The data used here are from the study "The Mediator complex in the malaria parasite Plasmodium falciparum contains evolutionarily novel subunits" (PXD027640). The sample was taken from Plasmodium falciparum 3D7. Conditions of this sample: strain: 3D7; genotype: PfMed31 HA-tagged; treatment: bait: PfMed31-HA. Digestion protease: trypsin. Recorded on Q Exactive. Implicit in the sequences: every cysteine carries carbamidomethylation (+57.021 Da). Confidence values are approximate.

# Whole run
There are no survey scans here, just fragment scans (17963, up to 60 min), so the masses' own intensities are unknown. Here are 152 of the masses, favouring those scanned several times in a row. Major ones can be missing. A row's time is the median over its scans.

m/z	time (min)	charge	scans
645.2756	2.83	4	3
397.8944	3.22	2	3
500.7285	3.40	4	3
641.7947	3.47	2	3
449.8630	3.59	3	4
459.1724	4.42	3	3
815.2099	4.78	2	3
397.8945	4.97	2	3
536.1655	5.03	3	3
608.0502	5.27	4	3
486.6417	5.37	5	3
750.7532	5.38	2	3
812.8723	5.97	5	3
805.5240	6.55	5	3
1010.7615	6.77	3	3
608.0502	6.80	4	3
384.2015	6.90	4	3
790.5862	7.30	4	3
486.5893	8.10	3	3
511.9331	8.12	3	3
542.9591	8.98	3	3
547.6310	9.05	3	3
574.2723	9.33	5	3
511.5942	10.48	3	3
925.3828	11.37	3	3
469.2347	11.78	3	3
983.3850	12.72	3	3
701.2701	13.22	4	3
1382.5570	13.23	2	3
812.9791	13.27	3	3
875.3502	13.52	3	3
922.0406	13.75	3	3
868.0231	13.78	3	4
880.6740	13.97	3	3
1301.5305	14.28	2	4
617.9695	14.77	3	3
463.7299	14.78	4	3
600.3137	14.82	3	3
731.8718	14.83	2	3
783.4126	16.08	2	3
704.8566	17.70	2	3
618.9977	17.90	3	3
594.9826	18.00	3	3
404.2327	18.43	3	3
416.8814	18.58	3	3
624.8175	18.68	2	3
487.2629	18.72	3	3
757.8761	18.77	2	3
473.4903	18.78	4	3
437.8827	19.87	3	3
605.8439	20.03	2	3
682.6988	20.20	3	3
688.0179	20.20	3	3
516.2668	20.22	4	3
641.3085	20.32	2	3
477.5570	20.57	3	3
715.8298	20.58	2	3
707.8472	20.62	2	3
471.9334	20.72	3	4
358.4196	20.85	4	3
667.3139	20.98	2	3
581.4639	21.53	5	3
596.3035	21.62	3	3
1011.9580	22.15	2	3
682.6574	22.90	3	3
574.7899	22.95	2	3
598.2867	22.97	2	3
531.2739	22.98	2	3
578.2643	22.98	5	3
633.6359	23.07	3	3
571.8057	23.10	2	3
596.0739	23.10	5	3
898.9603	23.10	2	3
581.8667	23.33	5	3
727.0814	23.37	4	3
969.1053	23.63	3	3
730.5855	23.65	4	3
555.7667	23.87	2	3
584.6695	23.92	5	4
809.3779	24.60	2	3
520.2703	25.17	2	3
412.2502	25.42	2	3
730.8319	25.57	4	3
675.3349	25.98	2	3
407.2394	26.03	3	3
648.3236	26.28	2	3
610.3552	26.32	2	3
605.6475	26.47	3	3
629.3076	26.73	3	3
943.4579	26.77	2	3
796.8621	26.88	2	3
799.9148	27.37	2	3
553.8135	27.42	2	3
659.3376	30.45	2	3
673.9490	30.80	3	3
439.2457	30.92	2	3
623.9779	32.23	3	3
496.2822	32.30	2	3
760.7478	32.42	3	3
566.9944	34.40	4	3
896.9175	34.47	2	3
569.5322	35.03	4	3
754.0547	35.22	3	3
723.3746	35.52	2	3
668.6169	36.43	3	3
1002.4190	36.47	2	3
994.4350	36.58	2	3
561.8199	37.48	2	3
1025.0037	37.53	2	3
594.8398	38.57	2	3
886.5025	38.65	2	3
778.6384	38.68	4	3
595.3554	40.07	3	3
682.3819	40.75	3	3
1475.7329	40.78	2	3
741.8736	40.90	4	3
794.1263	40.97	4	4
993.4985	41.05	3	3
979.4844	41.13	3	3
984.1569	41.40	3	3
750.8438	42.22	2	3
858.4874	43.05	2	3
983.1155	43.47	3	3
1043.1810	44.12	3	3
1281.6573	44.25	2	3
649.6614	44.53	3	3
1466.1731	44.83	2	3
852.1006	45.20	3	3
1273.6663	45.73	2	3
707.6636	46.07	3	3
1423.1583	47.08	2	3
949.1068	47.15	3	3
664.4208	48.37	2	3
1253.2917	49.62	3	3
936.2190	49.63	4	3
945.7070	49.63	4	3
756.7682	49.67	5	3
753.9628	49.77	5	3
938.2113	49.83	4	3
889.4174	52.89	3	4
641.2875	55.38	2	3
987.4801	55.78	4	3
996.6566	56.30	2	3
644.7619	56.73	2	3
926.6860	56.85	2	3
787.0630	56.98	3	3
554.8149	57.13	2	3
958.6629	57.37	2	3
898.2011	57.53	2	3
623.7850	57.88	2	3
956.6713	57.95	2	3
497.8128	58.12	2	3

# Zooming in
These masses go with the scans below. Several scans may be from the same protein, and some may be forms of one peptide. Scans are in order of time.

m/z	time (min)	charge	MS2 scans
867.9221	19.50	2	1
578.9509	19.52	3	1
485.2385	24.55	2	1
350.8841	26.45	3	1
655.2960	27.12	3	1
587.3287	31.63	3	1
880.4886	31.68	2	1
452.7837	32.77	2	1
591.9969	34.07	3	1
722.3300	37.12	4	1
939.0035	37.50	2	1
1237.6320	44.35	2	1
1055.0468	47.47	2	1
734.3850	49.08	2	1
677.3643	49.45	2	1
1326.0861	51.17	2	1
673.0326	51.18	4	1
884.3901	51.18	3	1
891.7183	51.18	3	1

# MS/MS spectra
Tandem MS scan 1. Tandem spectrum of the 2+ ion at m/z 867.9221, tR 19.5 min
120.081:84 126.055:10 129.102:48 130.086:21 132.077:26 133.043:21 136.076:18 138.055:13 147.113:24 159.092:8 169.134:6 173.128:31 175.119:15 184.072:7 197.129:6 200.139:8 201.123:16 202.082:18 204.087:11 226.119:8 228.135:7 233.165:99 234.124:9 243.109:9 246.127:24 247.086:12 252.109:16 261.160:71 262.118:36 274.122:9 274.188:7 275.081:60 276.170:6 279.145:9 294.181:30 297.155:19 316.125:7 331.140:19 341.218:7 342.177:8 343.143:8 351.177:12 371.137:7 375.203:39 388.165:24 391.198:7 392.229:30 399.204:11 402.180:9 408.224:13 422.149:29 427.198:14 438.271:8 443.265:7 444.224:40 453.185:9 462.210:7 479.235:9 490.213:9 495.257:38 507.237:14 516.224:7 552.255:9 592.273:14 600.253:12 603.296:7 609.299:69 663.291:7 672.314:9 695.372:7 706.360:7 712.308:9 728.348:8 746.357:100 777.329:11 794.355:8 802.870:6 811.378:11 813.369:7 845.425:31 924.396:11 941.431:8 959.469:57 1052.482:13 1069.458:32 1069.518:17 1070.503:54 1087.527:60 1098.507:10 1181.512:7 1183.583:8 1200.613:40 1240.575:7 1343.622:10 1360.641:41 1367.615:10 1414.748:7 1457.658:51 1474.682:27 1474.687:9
Proposed peptide: IFNCIQNVHNSNFK
ID confidence: 0.99
Annotated peaks:
746.357,y6
233.165,a2
120.081,imm F
261.160,b2
609.299,y5
275.081,int. NC
1087.527,y9
959.469,y8
1070.503,y9-NH3
1457.658,y12-NH3
129.102,y1-H2O
1360.641,y11
1200.613,y10
375.203,b3
495.257,y4
262.118,int. FN
845.425,y7
294.181,y2
422.149,int. FNC
147.113,y1
246.127,int. CI-CO
388.165,int. NCI
130.086,y1-NH3
133.043,imm C(cam)
202.082,int. NS
1069.518,y9-H2O
252.109,int. HN
592.273,y5-NH3
408.224,y3
247.086,int. NC-CO
351.177,int. NVH
811.378,y13^2
1343.622,y11-NH3
402.180,int. CIQ
234.124,int. FN-CO
243.109,int. QN
672.314,y11-NH3^2
479.235,int. QNVH
453.185,int. HNSN
1474.687,y12
274.122,int. CI
728.348,y6-H2O
1183.583,y10-NH3
342.177,int. QNV
316.125,int. NSN
184.072,int. NS-H2O
516.224,int. NCIQ
391.198,y3-NH3
802.870,y13-NH3^2
276.170,y2-H2O

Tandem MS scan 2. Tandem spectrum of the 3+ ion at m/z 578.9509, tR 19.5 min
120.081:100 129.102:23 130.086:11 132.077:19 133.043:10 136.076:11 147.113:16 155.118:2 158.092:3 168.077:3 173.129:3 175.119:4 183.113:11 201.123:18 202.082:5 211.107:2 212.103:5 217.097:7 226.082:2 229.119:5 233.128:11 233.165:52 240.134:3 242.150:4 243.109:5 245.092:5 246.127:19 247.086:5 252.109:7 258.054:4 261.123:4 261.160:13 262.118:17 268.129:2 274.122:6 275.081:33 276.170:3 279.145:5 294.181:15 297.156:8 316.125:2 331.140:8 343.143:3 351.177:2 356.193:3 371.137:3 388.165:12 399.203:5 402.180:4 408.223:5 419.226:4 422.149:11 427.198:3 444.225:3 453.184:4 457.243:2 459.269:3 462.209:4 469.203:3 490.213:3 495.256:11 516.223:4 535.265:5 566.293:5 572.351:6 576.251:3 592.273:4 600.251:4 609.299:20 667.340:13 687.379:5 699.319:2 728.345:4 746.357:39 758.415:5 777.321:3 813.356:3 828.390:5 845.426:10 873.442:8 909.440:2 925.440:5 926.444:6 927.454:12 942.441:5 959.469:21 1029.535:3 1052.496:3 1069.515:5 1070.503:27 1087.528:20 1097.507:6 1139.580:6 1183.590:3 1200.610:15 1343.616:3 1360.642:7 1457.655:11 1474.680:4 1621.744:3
Same neutral mass as scan 1, in a different charge state and at about the same time. The peaks in common include that scan's y5, y6, y7, y8, y9, y10, y11 and y12.
Proposed peptide: IFNCIQNVHNSNFK
ID confidence: 0.99
Annotated peaks:
120.081,imm F
233.165,a2
746.357,y6
275.081,int. NC
1070.503,y9-NH3
129.102,y1-H2O
959.469,y8
1087.528,y9
609.299,y5
246.127,int. CI-CO
262.118,int. FN
147.113,y1
1200.610,y10
294.181,y2
261.160,b2
388.165,int. NCI
130.086,y1-NH3
422.149,int. FNC
1457.655,y12-NH3
495.256,y4
133.043,imm C(cam)
845.426,y7
1360.642,y11
252.109,int. HN
274.122,int. CI
535.265,y9-H2O^2
247.086,int. NC-CO
202.082,int. NS
1069.515,y9-H2O
408.223,y3
243.109,int. QN
942.441,y8-NH3
242.150,int. IQ
453.184,int. HNSN
592.273,y5-NH3
1474.680,y12
402.180,int. CIQ
516.223,int. NCIQ
728.345,y6-H2O
1183.590,y10-NH3
1343.616,y11-NH3
276.170,y2-H2O
1621.744,y13
356.193,int. IQN
351.177,int. NVH
316.125,int. NSN
Likely co-fragmented peptide: EVPYTFGGGTK (2+), giving b2 229.119, y5 419.226, y6 566.293, y7 667.340, y9 927.454

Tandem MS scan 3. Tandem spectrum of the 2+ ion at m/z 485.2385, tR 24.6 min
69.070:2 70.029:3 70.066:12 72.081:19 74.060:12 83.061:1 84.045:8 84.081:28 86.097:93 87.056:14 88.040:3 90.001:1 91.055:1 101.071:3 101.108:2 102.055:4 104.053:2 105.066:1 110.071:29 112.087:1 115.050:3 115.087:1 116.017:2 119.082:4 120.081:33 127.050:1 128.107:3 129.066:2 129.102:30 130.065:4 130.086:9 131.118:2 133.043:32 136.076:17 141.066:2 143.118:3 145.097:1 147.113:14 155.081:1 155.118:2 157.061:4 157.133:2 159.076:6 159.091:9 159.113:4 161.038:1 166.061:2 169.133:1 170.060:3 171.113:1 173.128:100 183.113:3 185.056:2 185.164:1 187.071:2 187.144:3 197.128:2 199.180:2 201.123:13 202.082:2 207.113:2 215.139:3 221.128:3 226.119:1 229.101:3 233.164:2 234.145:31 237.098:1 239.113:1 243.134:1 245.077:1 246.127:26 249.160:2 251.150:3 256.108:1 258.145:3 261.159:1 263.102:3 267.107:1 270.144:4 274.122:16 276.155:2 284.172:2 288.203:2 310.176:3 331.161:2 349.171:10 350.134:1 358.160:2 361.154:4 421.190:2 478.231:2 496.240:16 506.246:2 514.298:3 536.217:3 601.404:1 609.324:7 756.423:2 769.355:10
Proposed peptide: SLCIFDSK
ID confidence: 0.99
Annotated peaks:
173.128,a2
86.097,imm L/I
120.081,imm F
133.043,imm C(cam)
234.145,y2
129.102,y1-H2O
84.081,imm K-NH3
246.127,int. LC-CO
496.240,y4
274.122,int. LC
147.113,y1
201.123,b2
769.355,y6
349.171,y3
130.086,y1-NH3
609.324,y5
361.154,b3
88.040,imm D
536.217,int. CIFD
183.113,b2-H2O
263.102,int. FD
101.108,imm K
421.190,int. CIF
478.231,y4-H2O
331.161,y3-H2O
233.164,int. IF-CO
350.134,int. FDS
261.159,int. IF

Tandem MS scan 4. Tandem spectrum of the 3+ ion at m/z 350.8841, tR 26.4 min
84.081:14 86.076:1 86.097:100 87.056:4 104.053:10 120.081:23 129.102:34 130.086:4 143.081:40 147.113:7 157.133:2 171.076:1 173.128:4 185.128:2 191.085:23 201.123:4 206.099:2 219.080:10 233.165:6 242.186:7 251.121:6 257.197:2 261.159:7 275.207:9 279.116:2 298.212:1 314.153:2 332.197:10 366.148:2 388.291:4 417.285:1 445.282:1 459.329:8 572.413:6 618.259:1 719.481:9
Proposed peptide: ISMFLALKK
ID confidence: 0.99
Annotated peaks:
86.097,imm L/I
129.102,y1-H2O
191.085,int. SM-CO
120.081,imm F
84.081,imm K-NH3
332.197,int. FLA
104.053,imm M
219.080,int. SM
719.481,y6
275.207,y2
459.329,y4
147.113,y1
261.159,int. FL
242.186,int. LK
572.413,y5
251.121,int. MF-CO
233.165,int. FL-CO
130.086,y1-NH3
173.128,a2
201.123,b2
388.291,y3
185.128,int. LA
257.197,y2-H2O
366.148,int. SMF
279.116,int. MF
314.153,b3-H2O
157.133,int. LA-CO
298.212,int. LAL
445.282,int. FLAL

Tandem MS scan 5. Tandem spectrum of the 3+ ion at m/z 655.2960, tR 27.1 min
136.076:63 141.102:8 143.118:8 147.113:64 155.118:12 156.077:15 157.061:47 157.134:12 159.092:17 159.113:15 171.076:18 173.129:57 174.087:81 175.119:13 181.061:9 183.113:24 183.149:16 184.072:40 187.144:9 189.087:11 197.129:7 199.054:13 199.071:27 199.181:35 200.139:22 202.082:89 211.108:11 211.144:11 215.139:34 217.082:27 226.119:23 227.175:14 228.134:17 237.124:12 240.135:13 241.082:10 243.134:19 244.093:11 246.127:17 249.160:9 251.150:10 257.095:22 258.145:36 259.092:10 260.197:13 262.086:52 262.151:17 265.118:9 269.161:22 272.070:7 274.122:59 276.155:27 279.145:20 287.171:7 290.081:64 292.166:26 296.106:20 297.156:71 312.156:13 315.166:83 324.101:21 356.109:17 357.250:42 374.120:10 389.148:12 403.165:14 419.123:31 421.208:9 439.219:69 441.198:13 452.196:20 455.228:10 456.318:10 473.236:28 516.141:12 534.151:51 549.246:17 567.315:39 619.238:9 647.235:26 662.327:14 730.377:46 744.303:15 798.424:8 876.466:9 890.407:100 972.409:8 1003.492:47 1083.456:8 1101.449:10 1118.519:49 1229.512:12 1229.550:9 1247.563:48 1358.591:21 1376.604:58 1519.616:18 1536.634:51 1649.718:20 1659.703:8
Proposed peptide: NSILCEEDICYKYEK
ID confidence: 0.99
Annotated peaks:
890.407,y6
202.082,b2
315.166,b3
174.087,a2
297.156,b3-H2O
439.219,y3
290.081,int. CE
147.113,y1
136.076,imm Y
274.122,int. LC
1376.604,y10
262.086,int. CE-CO
534.151,int. CEED
1536.634,y11
1118.519,y8
1247.563,y9
1003.492,y7
730.377,y5
184.072,b2-H2O
567.315,y4
258.145,y2-H2O
199.181,int. IL-CO
419.123,int. CEE
276.155,y2
292.166,int. YK
324.101,int. CY
1358.591,y10-H2O
296.106,int. CY-CO
1649.718,y12
452.196,int. CYK
1519.616,y11-NH3
246.127,int. LC-CO
356.109,int. EED-H2O
227.175,int. IL
403.165,int. LCE
389.148,int. DIC
211.108,y3-H2O^2
241.082,int. EE-H2O
455.228,int. YKY
374.120,int. EED
259.092,int. EE
421.208,y3-H2O
1229.550,y9-H2O
287.171,a3
272.070,int. CE-H2O

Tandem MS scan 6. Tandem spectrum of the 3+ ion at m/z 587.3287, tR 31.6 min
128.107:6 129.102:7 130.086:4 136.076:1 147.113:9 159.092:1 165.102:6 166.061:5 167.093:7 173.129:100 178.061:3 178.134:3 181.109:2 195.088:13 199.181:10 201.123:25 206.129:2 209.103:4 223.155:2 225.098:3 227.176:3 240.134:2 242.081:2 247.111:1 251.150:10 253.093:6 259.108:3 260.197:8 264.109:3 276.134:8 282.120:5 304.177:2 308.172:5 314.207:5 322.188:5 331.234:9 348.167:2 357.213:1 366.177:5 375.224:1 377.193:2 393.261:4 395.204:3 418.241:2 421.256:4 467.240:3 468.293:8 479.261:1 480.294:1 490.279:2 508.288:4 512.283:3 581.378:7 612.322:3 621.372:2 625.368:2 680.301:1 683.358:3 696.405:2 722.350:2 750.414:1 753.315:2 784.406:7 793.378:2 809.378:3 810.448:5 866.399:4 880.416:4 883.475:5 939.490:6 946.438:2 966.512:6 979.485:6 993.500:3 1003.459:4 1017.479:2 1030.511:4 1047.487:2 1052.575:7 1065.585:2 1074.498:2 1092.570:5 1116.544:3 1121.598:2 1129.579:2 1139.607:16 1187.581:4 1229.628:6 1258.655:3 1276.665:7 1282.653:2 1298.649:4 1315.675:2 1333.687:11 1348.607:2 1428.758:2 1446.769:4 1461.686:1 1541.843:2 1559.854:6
Proposed peptide: SILIGHSLENDLHALK
ID confidence: 0.99
Annotated peaks:
173.129,a2
201.123,b2
1139.607,y10
195.088,int. GH
1333.687,y12
251.150,int. LH
199.181,int. IL-CO
331.234,y3
147.113,y1
260.197,y2
468.293,y4
167.093,int. GH-CO
581.378,y5
1276.665,y11
1052.575,y9
129.102,y1-H2O
939.490,y8
1559.854,y14
308.172,int. IGH
282.120,int. GHS
314.207,b3
322.188,int. LHA
810.448,y7
366.177,int. DLH
130.086,y1-NH3
1446.769,y13
209.103,int. HA
421.256,int. LIGH
225.098,int. HS
264.109,int. GHS-H2O
395.204,int. IGHS
1258.655,y11-H2O
227.176,int. IL
1315.675,y12-H2O
223.155,int. LH-CO
1541.843,y14-H2O
1428.758,y13-H2O
696.405,y6
621.372,b6
1121.598,y10-H2O
181.109,int. HA-CO
Likely co-fragmented peptide: FQVGSLVM[+15.9949]VTAGHSVGR (3+), giving b2 276.134, y4 418.241, y6 612.322, y7 683.358, y8 784.406, y9 883.475, y10 1030.511, y11 1129.579

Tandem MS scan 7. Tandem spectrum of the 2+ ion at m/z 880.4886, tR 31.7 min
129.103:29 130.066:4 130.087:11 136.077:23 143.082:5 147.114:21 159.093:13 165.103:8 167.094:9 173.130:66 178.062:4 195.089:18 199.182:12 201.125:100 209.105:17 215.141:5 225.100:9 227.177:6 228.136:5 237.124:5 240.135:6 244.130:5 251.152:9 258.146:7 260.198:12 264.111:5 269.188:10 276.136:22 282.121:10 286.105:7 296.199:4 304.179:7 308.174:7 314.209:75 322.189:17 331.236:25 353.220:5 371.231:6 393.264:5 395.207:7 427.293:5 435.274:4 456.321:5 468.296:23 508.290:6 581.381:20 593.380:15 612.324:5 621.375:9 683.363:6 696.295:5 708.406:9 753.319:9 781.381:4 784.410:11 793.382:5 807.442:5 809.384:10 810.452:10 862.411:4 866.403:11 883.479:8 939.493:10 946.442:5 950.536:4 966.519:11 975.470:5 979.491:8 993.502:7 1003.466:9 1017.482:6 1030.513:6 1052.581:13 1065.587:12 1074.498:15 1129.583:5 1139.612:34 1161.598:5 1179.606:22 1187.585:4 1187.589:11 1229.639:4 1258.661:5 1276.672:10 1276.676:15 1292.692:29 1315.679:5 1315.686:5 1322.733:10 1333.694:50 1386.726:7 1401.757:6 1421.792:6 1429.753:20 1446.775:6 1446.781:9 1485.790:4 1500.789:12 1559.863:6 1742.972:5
The same neutral mass as scan 6, in a different charge state and at about the same time. Recurring here: scan 6's y7, y8, y9, y10, y11, y12, y13 and y14.
Proposed peptide: SILIGHSLENDLHALK
ID confidence: 0.99
Annotated peaks:
201.125,b2
314.209,b3
173.130,a2
1333.694,y12
1139.612,y10
1292.692,b12
129.103,y1-H2O
331.236,y3
468.296,y4
1179.606,b11
147.114,y1
581.381,y5
1429.753,b13
195.089,int. GH
209.105,int. HA
322.189,int. LHA
593.380,a6
1052.581,y9
260.198,y2
199.182,int. IL-CO
1500.789,b14
130.087,y1-NH3
939.493,y8
810.452,y7
1276.672,y11
282.121,int. GHS
251.152,int. LH
167.094,int. GH-CO
225.100,int. HS
621.375,b6
708.406,b7
308.174,int. IGH
395.207,int. IGHS
227.177,int. IL
1401.757,a13
1559.863,y14
1446.775,y13
264.111,int. GHS-H2O
1258.661,y11-H2O
807.442,b15^2
1161.598,b11-H2O
1315.679,y12-H2O
427.293,b4
950.536,b9
435.274,int. LHAL
296.199,b3-H2O
Likely co-fragmented peptide: FQVGSLVM[+15.9949]VTAGHSVGR (2+), giving b2 276.136, y6 612.324, y7 683.363, y8 784.410, y9 883.479, y10 1030.513, y11 1129.583, y14 1386.726, y15 1485.790

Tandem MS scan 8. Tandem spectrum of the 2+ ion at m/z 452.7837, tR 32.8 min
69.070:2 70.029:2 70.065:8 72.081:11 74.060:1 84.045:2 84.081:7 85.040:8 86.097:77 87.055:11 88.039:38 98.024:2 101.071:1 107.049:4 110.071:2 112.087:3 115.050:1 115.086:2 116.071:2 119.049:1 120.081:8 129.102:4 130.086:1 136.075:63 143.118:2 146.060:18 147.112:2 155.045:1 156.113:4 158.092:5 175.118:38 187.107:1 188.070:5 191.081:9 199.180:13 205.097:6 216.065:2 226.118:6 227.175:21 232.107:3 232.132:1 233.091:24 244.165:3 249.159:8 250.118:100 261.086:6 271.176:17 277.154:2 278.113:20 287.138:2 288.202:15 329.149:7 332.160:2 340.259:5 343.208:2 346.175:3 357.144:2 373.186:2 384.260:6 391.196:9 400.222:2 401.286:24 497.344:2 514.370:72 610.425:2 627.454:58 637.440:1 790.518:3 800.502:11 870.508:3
Proposed peptide: NYILILR
ID confidence: 0.99
Annotated peaks:
250.118,a2
86.097,imm L/I
514.370,y4
136.075,imm Y
627.454,y5
175.118,y1
401.286,y3
227.175,int. IL
278.113,b2
271.176,y2-NH3
288.202,y2
199.180,int. IL-CO
87.055,a1
391.196,b3
249.159,int. YI-CO
261.086,b2-NH3
384.260,y3-NH3
340.259,int. ILI
158.092,y1-NH3
112.087,imm R-NH3
790.518,y6
497.344,y4-NH3
373.186,b3-H2O
277.154,int. YI
610.425,y5-NH3

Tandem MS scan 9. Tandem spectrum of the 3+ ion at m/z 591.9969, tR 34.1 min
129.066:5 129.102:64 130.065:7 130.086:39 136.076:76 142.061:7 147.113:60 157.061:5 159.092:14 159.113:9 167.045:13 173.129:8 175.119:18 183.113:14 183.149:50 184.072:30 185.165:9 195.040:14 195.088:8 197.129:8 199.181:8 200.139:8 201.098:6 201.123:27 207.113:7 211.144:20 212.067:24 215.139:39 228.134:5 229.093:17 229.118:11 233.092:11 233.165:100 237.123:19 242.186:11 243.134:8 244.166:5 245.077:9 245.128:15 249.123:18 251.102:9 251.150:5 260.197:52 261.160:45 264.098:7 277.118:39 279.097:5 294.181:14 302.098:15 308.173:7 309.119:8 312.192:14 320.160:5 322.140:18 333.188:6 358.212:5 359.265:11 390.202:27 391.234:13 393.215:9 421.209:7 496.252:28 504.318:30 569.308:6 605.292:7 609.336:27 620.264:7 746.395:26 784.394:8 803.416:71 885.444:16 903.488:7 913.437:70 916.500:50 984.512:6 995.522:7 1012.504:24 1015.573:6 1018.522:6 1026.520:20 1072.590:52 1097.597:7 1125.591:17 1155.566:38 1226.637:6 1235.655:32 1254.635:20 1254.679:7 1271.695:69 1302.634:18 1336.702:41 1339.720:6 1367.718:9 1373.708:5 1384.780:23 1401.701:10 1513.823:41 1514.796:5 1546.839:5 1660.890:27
Proposed peptide: IFEIPSRVETNEVLK
ID confidence: 0.85
Alternatives: anything else - 0.15
Annotated peaks:
233.165,a2
1271.695,y11
129.102,y1-H2O
147.113,y1
260.197,y2
261.160,b2
1513.823,y13
130.086,y1-NH3
390.202,b3
1660.890,y14
1384.780,y12
242.186,y2-H2O
359.265,y3
1254.679,y11-NH3
569.308,int. PSRVE
1514.796,b13
Likely co-fragmented peptide: NNPITYGVIGHIYTGR (3+), giving y1 175.119, b2 229.093, y3 333.188, y4 496.252, y5 609.336, y6 746.395, y7 803.416, y8 916.500, y9 1015.573, y10 1072.590, y11 1235.655, y12 1336.702, y14 1546.839

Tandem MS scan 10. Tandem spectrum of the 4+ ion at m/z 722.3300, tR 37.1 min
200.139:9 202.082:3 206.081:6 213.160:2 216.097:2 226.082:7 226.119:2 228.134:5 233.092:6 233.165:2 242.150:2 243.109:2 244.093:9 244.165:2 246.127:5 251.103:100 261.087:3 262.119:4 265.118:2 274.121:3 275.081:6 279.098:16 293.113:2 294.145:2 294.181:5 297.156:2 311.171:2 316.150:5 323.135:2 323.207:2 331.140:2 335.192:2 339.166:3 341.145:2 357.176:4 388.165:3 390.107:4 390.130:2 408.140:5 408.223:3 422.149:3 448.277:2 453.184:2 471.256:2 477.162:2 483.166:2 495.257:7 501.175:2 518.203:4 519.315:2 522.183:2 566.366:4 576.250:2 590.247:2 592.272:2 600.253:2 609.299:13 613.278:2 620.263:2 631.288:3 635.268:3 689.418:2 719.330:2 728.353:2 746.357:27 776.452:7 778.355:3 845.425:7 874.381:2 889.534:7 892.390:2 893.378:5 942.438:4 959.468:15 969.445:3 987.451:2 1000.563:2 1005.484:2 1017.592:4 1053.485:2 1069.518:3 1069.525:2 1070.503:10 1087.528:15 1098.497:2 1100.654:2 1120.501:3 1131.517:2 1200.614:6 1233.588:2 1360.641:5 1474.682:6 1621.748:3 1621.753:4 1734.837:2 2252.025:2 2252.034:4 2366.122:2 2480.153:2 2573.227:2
Against scan 2, the neutral mass is about 1151.46 Da heavier. The peaks in common include scan 2's y6, y7, y8, y9, y10, y11, y12 and y13.
Proposed peptide: DYENLCNDKIFNCIQNVHNSNFK
ID confidence: 0.99
Annotated peaks:
251.103,a2
746.357,y6
279.098,b2
959.468,y8
1087.528,y9
609.299,y5
1070.503,y9-NH3
200.139,int. NL-CO
244.093,int. EN
845.425,y7
495.257,y4
226.082,int. EN-H2O
1200.614,y10
1474.682,y12
275.081,int. CN
294.181,y2
1360.641,y11
408.140,b3
228.134,int. NL
246.127,int. LC-CO
1621.753,y13
390.107,int. CND
942.438,y8-NH3
2252.034,y18
357.176,int. ENL
262.119,int. FN
518.203,int. CNDK
388.165,int. NLC
339.166,int. ENL-H2O
261.087,b2-H2O
274.121,int. LC
635.268,b5
202.082,int. NS
422.149,int. FNC
1069.518,y9-H2O
408.223,y3
265.118,int. YE-CO
522.183,b4
242.150,int. IQ
1734.837,y14
293.113,int. YE
728.353,y6-H2O
592.272,y5-NH3
453.184,int. HNSN
216.097,int. EN-CO
390.130,b3-H2O
243.109,int. QN
471.256,int. NDKI

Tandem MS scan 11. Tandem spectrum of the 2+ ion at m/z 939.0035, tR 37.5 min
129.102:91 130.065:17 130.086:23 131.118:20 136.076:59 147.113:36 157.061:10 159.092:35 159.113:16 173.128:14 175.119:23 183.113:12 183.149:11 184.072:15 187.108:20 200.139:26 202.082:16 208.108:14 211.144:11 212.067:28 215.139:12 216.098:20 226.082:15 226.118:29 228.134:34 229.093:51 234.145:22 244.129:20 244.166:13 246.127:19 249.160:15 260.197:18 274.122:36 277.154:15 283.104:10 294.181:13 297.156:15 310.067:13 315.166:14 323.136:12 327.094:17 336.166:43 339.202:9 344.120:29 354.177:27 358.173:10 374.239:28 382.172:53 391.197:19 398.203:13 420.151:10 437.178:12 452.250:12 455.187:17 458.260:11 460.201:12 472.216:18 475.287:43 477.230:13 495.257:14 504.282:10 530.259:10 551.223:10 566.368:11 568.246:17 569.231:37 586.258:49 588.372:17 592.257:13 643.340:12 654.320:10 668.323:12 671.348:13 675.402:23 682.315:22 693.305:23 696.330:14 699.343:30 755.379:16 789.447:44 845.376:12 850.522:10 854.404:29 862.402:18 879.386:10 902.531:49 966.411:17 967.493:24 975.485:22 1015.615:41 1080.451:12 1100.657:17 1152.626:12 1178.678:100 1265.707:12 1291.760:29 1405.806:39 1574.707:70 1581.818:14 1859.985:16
Proposed peptide: NNDKNIYIINSLTNLK
ID confidence: 0.90
Annotated peaks:
1178.678,y10
129.102,y1-H2O
136.076,imm Y
229.093,b2
586.258,b5
902.531,y8
789.447,y7
475.287,y4
1015.615,y9
1405.806,y12
569.231,b5-NH3
147.113,y1
228.134,int. NI
699.343,b6
344.120,b3
1291.760,y11
374.239,y3
212.067,b2-NH3
200.139,int. NI-CO
130.086,y1-NH3
675.402,y6
682.315,b6-NH3
975.485,b8
244.129,int. DK
216.098,int. TN
391.197,int. NIY
260.197,y2
472.216,b4
862.402,b7
568.246,b5-H2O
588.372,y5
327.094,b3-NH3
455.187,b4-NH3
202.082,int. NS
277.154,int. IY
184.072,int. NS-H2O
249.160,int. IY-CO
297.156,int. INS-H2O
315.166,int. INS
671.348,a6
845.376,b7-NH3
215.139,int. LT
458.260,y4-NH3
358.173,int. NDK
504.282,int. NIYI

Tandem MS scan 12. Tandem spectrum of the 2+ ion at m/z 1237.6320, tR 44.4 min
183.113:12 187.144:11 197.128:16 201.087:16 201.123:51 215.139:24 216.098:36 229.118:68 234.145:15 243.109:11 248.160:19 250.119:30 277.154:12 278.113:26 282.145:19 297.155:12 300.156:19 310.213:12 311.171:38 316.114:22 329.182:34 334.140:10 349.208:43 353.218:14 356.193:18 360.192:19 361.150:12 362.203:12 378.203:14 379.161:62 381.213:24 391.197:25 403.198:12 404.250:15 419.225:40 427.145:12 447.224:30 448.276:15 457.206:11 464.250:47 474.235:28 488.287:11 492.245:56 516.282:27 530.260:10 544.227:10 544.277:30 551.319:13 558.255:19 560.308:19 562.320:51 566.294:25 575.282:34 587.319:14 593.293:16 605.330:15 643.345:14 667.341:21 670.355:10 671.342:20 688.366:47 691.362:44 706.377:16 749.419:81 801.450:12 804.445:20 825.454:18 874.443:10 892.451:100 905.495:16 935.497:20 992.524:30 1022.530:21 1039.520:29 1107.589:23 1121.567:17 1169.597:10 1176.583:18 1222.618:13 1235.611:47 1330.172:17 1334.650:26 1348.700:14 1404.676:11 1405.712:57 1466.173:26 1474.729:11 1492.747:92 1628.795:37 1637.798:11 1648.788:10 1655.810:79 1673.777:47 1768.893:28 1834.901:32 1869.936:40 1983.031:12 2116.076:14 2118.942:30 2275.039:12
Proposed peptide: ITNYLTLYSGINESTLENVTTK
ID confidence: 0.99
Annotated peaks:
1492.747,y14
1655.810,y15
379.161,int. TNY
1405.712,y13
492.245,b4
562.320,y5
688.366,b6-H2O
1235.611,y11
464.250,a4
691.362,y6
349.208,y3
1869.936,y17
311.171,b3-H2O
329.182,b3
992.524,y9
1768.893,y16
474.235,b4-H2O
391.197,int. NYL
215.139,b2
804.445,y7
248.160,y2
360.192,int. YLT-H2O
1121.567,y10
706.377,b6
197.128,b2-H2O
905.495,y8
448.276,y4
605.330,b5
378.203,int. YLT
587.319,b5-H2O
1348.700,y12
801.450,b7-H2O
361.150,int. TNY-H2O
1983.031,y18
187.144,a2
1637.798,y15-H2O
1474.729,y14-H2O

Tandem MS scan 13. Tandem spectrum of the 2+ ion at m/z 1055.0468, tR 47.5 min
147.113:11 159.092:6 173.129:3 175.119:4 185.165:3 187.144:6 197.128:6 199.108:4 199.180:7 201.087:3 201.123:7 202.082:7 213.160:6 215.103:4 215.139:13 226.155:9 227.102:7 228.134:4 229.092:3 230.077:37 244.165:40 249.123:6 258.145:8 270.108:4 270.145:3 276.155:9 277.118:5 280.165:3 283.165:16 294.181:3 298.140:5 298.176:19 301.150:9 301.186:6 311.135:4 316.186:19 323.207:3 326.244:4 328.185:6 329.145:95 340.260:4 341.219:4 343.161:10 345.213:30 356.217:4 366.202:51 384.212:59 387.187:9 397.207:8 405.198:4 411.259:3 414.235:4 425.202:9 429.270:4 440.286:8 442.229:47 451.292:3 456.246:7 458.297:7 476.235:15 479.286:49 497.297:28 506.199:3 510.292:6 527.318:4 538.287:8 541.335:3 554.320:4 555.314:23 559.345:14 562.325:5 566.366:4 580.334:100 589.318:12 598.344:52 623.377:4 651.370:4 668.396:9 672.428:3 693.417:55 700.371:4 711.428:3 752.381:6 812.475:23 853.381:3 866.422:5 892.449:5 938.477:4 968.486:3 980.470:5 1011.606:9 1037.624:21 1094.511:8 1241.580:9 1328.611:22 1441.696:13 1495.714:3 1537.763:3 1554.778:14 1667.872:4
Proposed peptide: NDVLILLSFNNNYLAEEK
ID confidence: 0.99
Annotated peaks:
329.145,b3
442.229,b4
230.077,b2
555.314,b5
1328.611,y11
476.235,y4
1554.778,y13
1441.696,y12
589.318,y5
147.113,y1
425.202,b4-NH3
387.187,y3-H2O
1241.580,y10
301.150,a3
276.155,y2
668.396,b6
1094.511,y9
538.287,b5-NH3
258.145,y2-H2O
202.082,a2
752.381,y6
328.185,int. DVL
866.422,y7
980.470,y8
527.318,a5
326.244,int. VLI
405.198,y3
1667.872,y14
414.235,a4
651.370,b6-NH3
311.135,b3-H2O
340.260,int. LIL
506.199,int. NNNY
1537.763,y13-NH3

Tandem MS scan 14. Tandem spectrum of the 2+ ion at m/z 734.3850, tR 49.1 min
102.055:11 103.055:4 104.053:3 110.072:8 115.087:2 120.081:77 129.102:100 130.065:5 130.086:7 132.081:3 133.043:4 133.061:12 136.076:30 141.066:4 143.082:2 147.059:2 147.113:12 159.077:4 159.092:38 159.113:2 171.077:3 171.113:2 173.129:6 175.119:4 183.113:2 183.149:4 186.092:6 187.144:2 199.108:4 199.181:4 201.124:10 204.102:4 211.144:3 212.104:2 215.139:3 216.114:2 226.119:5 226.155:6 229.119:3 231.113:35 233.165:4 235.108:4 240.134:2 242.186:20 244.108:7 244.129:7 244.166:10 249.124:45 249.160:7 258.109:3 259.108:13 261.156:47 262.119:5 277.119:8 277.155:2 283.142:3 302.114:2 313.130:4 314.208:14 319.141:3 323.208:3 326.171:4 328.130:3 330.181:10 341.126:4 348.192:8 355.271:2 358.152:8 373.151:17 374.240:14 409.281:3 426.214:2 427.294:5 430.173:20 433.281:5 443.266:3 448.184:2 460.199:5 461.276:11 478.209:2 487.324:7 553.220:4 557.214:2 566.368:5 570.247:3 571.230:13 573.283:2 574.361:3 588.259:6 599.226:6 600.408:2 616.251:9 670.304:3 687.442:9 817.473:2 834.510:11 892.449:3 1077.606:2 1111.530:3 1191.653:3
Proposed peptide: EFNGWFSLLLKN
ID confidence: 0.99
Annotated peaks:
120.081,imm F
261.156,y2
249.124,a2
159.092,imm W
430.173,b4-H2O
242.186,int. LK
373.151,b3-H2O
314.208,int. SLL
374.240,y3
259.108,b2-H2O
133.061,y1
834.510,y7
102.055,a1
461.276,int. FSLL
330.181,int. FSL-H2O
201.124,int. SL
616.251,b5-H2O
687.442,y6
358.152,int. NGW
348.192,int. FSL
277.119,b2
244.129,y2-NH3
244.108,int. GW
487.324,y4
173.129,int. SL-CO
262.119,int. FN
427.294,int. SLLL
235.108,int. FS
1191.653,y10
319.141,int. FNG
355.271,int. LLK
183.113,int. SL-H2O
478.209,int. GWFS
600.408,y5
216.114,int. GW-CO
448.184,b4
1077.606,y9

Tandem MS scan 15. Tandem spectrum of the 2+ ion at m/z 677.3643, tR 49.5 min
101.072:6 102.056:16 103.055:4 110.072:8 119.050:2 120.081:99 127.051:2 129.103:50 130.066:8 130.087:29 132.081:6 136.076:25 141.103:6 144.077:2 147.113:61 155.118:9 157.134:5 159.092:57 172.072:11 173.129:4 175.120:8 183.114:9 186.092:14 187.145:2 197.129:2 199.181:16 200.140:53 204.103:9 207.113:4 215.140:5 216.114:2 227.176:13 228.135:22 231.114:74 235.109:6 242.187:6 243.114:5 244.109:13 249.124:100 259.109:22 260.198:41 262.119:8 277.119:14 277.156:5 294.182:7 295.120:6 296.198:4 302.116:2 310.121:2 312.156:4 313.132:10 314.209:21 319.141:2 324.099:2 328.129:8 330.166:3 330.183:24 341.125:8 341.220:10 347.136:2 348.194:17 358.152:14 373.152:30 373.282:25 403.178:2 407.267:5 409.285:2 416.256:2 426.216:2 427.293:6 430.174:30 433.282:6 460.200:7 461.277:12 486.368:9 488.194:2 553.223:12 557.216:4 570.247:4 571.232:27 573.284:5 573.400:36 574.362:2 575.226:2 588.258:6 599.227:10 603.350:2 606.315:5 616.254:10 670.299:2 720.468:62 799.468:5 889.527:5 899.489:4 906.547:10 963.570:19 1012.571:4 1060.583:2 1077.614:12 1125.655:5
Compared with scan 14, the neutral mass is about 114.04 Da lighter. Shared peaks include scan 14's b2. Shifted by that mass: scan 14's y2 to 147.113 (y1 here), y3 to 260.198 (y2 here), y4 to 373.282 (y3 here), y5 to 486.368 (y4 here), y6 to 573.400 (y5 here).
Proposed peptide: EFNGWFSLLLK
ID confidence: 0.99
Annotated peaks:
249.124,a2
120.081,imm F
720.468,y6
147.113,y1
159.092,imm W
129.103,y1-H2O
260.198,y2
573.400,y5
430.174,b4-H2O
373.152,b3-H2O
130.087,y1-NH3
373.282,y3
330.183,int. FSL-H2O
259.109,b2-H2O
314.209,int. SLL
963.570,y8
348.194,int. FSL
199.181,int. LL-CO
102.056,a1
358.152,int. NGW
277.119,b2
227.176,int. LL
244.109,int. GW
1077.614,y9
461.277,int. FSLL
172.072,int. NG
906.547,y7
616.254,b5-H2O
486.368,y4
262.119,int. FN
427.293,int. SLLL
235.109,int. FS
242.187,y2-H2O
889.527,y7-NH3
296.198,int. SLL-H2O
207.113,int. FS-CO
144.077,int. NG-CO
319.141,int. FNG
216.114,int. GW-CO
1060.583,y9-NH3

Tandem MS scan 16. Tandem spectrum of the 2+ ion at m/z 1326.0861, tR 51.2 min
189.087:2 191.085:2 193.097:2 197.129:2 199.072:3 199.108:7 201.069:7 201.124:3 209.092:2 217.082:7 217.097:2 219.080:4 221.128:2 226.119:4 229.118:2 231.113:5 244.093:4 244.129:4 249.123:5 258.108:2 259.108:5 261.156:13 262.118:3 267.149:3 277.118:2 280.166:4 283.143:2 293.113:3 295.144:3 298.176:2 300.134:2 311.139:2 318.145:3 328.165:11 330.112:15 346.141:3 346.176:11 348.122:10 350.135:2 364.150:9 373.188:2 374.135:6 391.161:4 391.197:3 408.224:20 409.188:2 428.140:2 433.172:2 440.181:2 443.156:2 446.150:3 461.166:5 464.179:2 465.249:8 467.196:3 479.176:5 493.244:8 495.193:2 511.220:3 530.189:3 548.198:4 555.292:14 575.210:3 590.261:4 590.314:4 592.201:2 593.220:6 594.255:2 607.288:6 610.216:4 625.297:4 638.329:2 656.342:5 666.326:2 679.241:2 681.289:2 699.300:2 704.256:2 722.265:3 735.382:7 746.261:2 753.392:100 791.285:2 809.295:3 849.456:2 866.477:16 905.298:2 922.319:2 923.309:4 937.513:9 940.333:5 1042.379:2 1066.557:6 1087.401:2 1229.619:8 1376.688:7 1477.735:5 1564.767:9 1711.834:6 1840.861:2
Proposed peptide: MSEFDSNEFSTFYEALPTFFNK
ID confidence: 0.99
Annotated peaks:
753.392,y6
408.224,y3
866.477,y7
330.112,b3-H2O
555.292,y4
261.156,y2
328.165,int. PTF-H2O
346.176,int. PTF
348.122,b3
364.150,int. SEF
937.513,y8
1564.767,y13
1229.619,y10
493.244,int. PTFF
735.382,y6-H2O
1376.688,y11
199.108,int. PT
201.069,b2-H2O
217.082,int. SE
607.288,int. PTFFN
1066.557,y9
1711.834,y14
1477.735,y12
249.123,int. TF
940.333,b8
231.113,int. TF-H2O
259.108,int. EF-H2O
656.342,y5
479.176,int. SEFD
244.129,y2-NH3
923.309,b8-NH3
391.161,int. NEF
610.216,b5
219.080,b2
244.093,int. NE
446.150,int. DSNE
293.113,int. YE
346.141,int. SEF-H2O
391.197,y3-NH3
267.149,int. FF-CO
199.072,int. SE-H2O
511.220,int. FYEA
467.196,a4
295.144,int. FF
262.118,int. FN
350.135,int. FDS
221.128,int. TF-CO
189.087,int. ST
277.118,int. EF
679.241,b6-H2O
495.193,b4
311.139,int. FY
283.143,int. FY-CO
922.319,b8-H2O
1087.401,b9
592.201,b5-H2O
849.456,y7-NH3
440.181,int. FYE
409.188,int. FFN
464.179,int. FDSN
638.329,y5-H2O
191.085,a2

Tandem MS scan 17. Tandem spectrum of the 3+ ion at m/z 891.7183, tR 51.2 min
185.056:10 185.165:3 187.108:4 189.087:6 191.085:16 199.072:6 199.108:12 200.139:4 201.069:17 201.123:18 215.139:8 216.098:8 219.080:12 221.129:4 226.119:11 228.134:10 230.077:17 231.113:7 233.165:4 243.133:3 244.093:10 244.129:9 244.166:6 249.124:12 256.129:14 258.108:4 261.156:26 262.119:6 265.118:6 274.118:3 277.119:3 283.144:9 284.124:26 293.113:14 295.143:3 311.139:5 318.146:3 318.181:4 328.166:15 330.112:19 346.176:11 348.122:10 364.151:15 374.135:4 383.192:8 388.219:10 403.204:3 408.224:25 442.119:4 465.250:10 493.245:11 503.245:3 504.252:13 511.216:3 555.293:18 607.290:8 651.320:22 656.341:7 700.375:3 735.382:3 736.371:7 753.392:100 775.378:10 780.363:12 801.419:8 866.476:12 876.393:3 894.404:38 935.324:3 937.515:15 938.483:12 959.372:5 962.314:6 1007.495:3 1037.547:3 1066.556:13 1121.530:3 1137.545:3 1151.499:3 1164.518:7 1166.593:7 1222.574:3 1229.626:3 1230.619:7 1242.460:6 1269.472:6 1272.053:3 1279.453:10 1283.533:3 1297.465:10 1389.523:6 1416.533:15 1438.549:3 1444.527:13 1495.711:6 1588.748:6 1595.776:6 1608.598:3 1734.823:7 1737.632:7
Against scan 16, the neutral mass is about 21.98 Da heavier. Recurring here: that scan's y3, y4, y5, y6, y7, y8, y9 and y10. Moved by the same mass: scan 16's b8 to 962.314.
Proposed peptide: MSEFDSNEFSTFYEALPTFFNK with a sodium ion in place of a proton (+21.982 Da); the site is not settled
ID confidence: 0.90
Annotated peaks:
753.392,y6
261.156,y2
408.224,y3
330.112,b3-H2O
555.293,y4
201.069,b2-H2O
191.085,a2
328.166,int. PTF-H2O
937.515,y8
1416.533,a12
364.151,int. SEF
1444.527,b12
1066.556,y9
219.080,b2
866.476,y7
346.176,int. PTF
493.245,int. PTFF
1279.453,b11-H2O
1297.465,b11
348.122,b3
244.129,y2-NH3
607.290,int. PTFFN
656.341,y5
736.371,y6-NH3
962.314,b8
1269.472,a11
1229.626,y10
511.216,int. FYEA
735.382,y6-H2O

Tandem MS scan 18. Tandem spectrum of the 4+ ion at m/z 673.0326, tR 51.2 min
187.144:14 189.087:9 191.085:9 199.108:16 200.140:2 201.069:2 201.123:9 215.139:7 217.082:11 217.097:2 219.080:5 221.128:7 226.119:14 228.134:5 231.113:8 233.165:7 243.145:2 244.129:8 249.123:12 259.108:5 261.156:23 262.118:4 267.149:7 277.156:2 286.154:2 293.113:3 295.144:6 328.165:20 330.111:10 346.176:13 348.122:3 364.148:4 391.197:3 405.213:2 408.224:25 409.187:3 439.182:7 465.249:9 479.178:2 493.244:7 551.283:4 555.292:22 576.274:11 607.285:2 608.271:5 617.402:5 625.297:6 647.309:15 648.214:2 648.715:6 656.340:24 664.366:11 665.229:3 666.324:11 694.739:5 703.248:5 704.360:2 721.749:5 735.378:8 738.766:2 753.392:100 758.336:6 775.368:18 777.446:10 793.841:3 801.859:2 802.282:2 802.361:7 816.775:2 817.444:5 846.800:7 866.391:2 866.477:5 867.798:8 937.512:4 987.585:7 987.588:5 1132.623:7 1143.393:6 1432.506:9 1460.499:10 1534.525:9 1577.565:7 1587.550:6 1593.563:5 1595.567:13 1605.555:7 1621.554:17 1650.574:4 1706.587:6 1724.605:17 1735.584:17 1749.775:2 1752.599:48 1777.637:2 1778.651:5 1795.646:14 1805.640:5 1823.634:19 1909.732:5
Relative to scan 16, this peptide measures about 37.94 Da heavier. The peaks in common include scan 16's b3, y2, y3, y4, y5, y6, y7 and y8. Shifted by that mass: that scan's y14 to 1749.775.
Proposed peptide: MSEFDSNEFSTFYEALPTFFNK + a calcium ion in place of two protons (+37.947 Da) (site open)
ID confidence: 0.90
Annotated peaks:
753.392,y6
1752.599,b14
408.224,y3
656.340,y5
261.156,y2
555.292,y4
328.165,int. PTF-H2O
1823.634,b15
1735.584,b14-NH3
1724.605,a14
1795.646,a15
346.176,int. PTF
330.111,b3-H2O
191.085,a2
735.378,y6-H2O
244.129,y2-NH3
493.244,int. PTFF
219.080,b2
1805.640,b15-H2O
866.477,y7
937.512,y8
364.148,int. SEF
348.122,b3
409.187,int. FFN
391.197,y3-NH3
201.069,b2-H2O
1749.775,y14
607.285,int. PTFFN
801.859,y13^2
243.145,y2-H2O
479.178,int. SEFD
866.391,y14-H2O^2

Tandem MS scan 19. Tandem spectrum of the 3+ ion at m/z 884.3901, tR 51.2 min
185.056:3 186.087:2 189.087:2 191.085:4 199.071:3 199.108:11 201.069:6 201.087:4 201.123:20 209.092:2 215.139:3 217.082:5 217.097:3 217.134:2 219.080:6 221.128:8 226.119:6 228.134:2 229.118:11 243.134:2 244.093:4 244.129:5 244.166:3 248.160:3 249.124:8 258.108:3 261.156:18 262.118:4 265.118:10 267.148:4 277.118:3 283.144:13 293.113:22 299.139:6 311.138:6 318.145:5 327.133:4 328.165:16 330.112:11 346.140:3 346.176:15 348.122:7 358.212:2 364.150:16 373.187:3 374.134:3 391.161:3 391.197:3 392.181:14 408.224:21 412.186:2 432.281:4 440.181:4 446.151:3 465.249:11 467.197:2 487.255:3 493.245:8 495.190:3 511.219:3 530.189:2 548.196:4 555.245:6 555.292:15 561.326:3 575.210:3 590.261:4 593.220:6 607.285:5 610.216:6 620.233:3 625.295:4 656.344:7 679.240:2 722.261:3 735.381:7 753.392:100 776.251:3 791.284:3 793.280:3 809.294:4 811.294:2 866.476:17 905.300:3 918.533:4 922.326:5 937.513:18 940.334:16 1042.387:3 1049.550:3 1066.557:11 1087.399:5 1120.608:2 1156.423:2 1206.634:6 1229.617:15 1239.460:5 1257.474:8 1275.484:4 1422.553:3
The same neutral mass as scan 16, in a different charge state and at about the same time. Shared peaks include that scan's y3, y4, y5, y6, y7, y8, y9 and y10.
Proposed peptide: MSEFDSNEFSTFYEALPTFFNK
ID confidence: 0.99
Annotated peaks:
753.392,y6
293.113,int. YE
408.224,y3
937.513,y8
261.156,y2
866.476,y7
940.334,b8
364.150,int. SEF
328.165,int. PTF-H2O
346.176,int. PTF
1229.617,y10
555.292,y4
283.144,int. FY-CO
1066.557,y9
330.112,b3-H2O
199.108,int. PT
265.118,int. YE-CO
221.128,int. TF-CO
249.124,int. TF
493.245,int. PTFF
1257.474,b11-H2O
656.344,y5
348.122,b3
735.381,y6-H2O
311.138,int. FY
610.216,b5
219.080,b2
201.069,b2-H2O
607.285,int. PTFFN
217.082,int. SE
244.129,y2-NH3
1087.399,b9
922.326,b8-H2O
201.087,int. EA
191.085,a2
440.181,int. FYE
1275.484,b11
244.093,int. NE
262.118,int. FN
391.161,int. NEF
199.071,int. SE-H2O
446.151,int. DSNE
346.140,int. SEF-H2O
391.197,y3-NH3
495.190,b4
511.219,int. FYEA
277.118,int. EF
793.280,b7-H2O
1422.553,b12
679.240,b6-H2O
811.294,b7
467.197,a4
189.087,int. ST
1156.423,b10-H2O
412.186,int. TFY

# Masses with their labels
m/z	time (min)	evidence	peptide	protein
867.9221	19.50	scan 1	IFNCIQNVHNSNFK	Exoribonuclease, putative (A0A5K1K8K9)
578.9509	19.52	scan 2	IFNCIQNVHNSNFK	Exoribonuclease, putative (A0A5K1K8K9)
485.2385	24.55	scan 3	SLCIFDSK	Exoribonuclease, putative (A0A5K1K8K9)
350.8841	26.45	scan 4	ISMFLALKK	Exoribonuclease, putative (A0A5K1K8K9)
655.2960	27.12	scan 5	NSILCEEDICYKYEK	Exoribonuclease, putative (A0A5K1K8K9)
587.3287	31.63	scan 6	SILIGHSLENDLHALK	Exoribonuclease, putative (A0A5K1K8K9)
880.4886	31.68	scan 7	SILIGHSLENDLHALK	Exoribonuclease, putative (A0A5K1K8K9)
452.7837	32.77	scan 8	NYILILR	Exoribonuclease, putative (A0A5K1K8K9)
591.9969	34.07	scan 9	IFEIPSRVETNEVLK	Exoribonuclease, putative (A0A5K1K8K9)
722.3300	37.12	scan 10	DYENLCNDKIFNCIQNVHNSNFK	Exoribonuclease, putative (A0A5K1K8K9)
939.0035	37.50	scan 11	NNDKNIYIINSLTNLK	Exoribonuclease, putative (A0A5K1K8K9)
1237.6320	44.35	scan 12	ITNYLTLYSGINESTLENVTTK	Exoribonuclease, putative (A0A5K1K8K9)
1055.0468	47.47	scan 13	NDVLILLSFNNNYLAEEK	Exoribonuclease, putative (A0A5K1K8K9)
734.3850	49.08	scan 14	EFNGWFSLLLKN	Exoribonuclease, putative (A0A5K1K8K9)
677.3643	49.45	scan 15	EFNGWFSLLLK	Exoribonuclease, putative (A0A5K1K8K9)
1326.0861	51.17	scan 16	MSEFDSNEFSTFYEALPTFFNK	Exoribonuclease, putative (A0A5K1K8K9)
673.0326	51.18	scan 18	MSEFDSNEFSTFYEALPTFFNK, carrying a calcium ion in place of two protons (+37.947 Da) at an undetermined site	Exoribonuclease, putative (A0A5K1K8K9)
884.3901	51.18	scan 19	MSEFDSNEFSTFYEALPTFFNK	Exoribonuclease, putative (A0A5K1K8K9)
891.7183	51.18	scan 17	MSEFDSNEFSTFYEALPTFFNK and a sodium ion in place of a proton (+21.982 Da), position not fixed by the fragments	Exoribonuclease, putative (A0A5K1K8K9)

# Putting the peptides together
- Scans 1, 2, 3, 4, 5, 6, 7, 8, 9, 10, 11, 12, 13, 14, 15, 16, 17, 18 and 19: 14 peptides of Exoribonuclease, putative (PF3D7_1337300, A0A5K1K8K9). These scans cover residues 505-526, 542-557, 607-637, 645-667, 710-739, 746-760, 776-793, 866-881 and 892-903 of its 903 residues.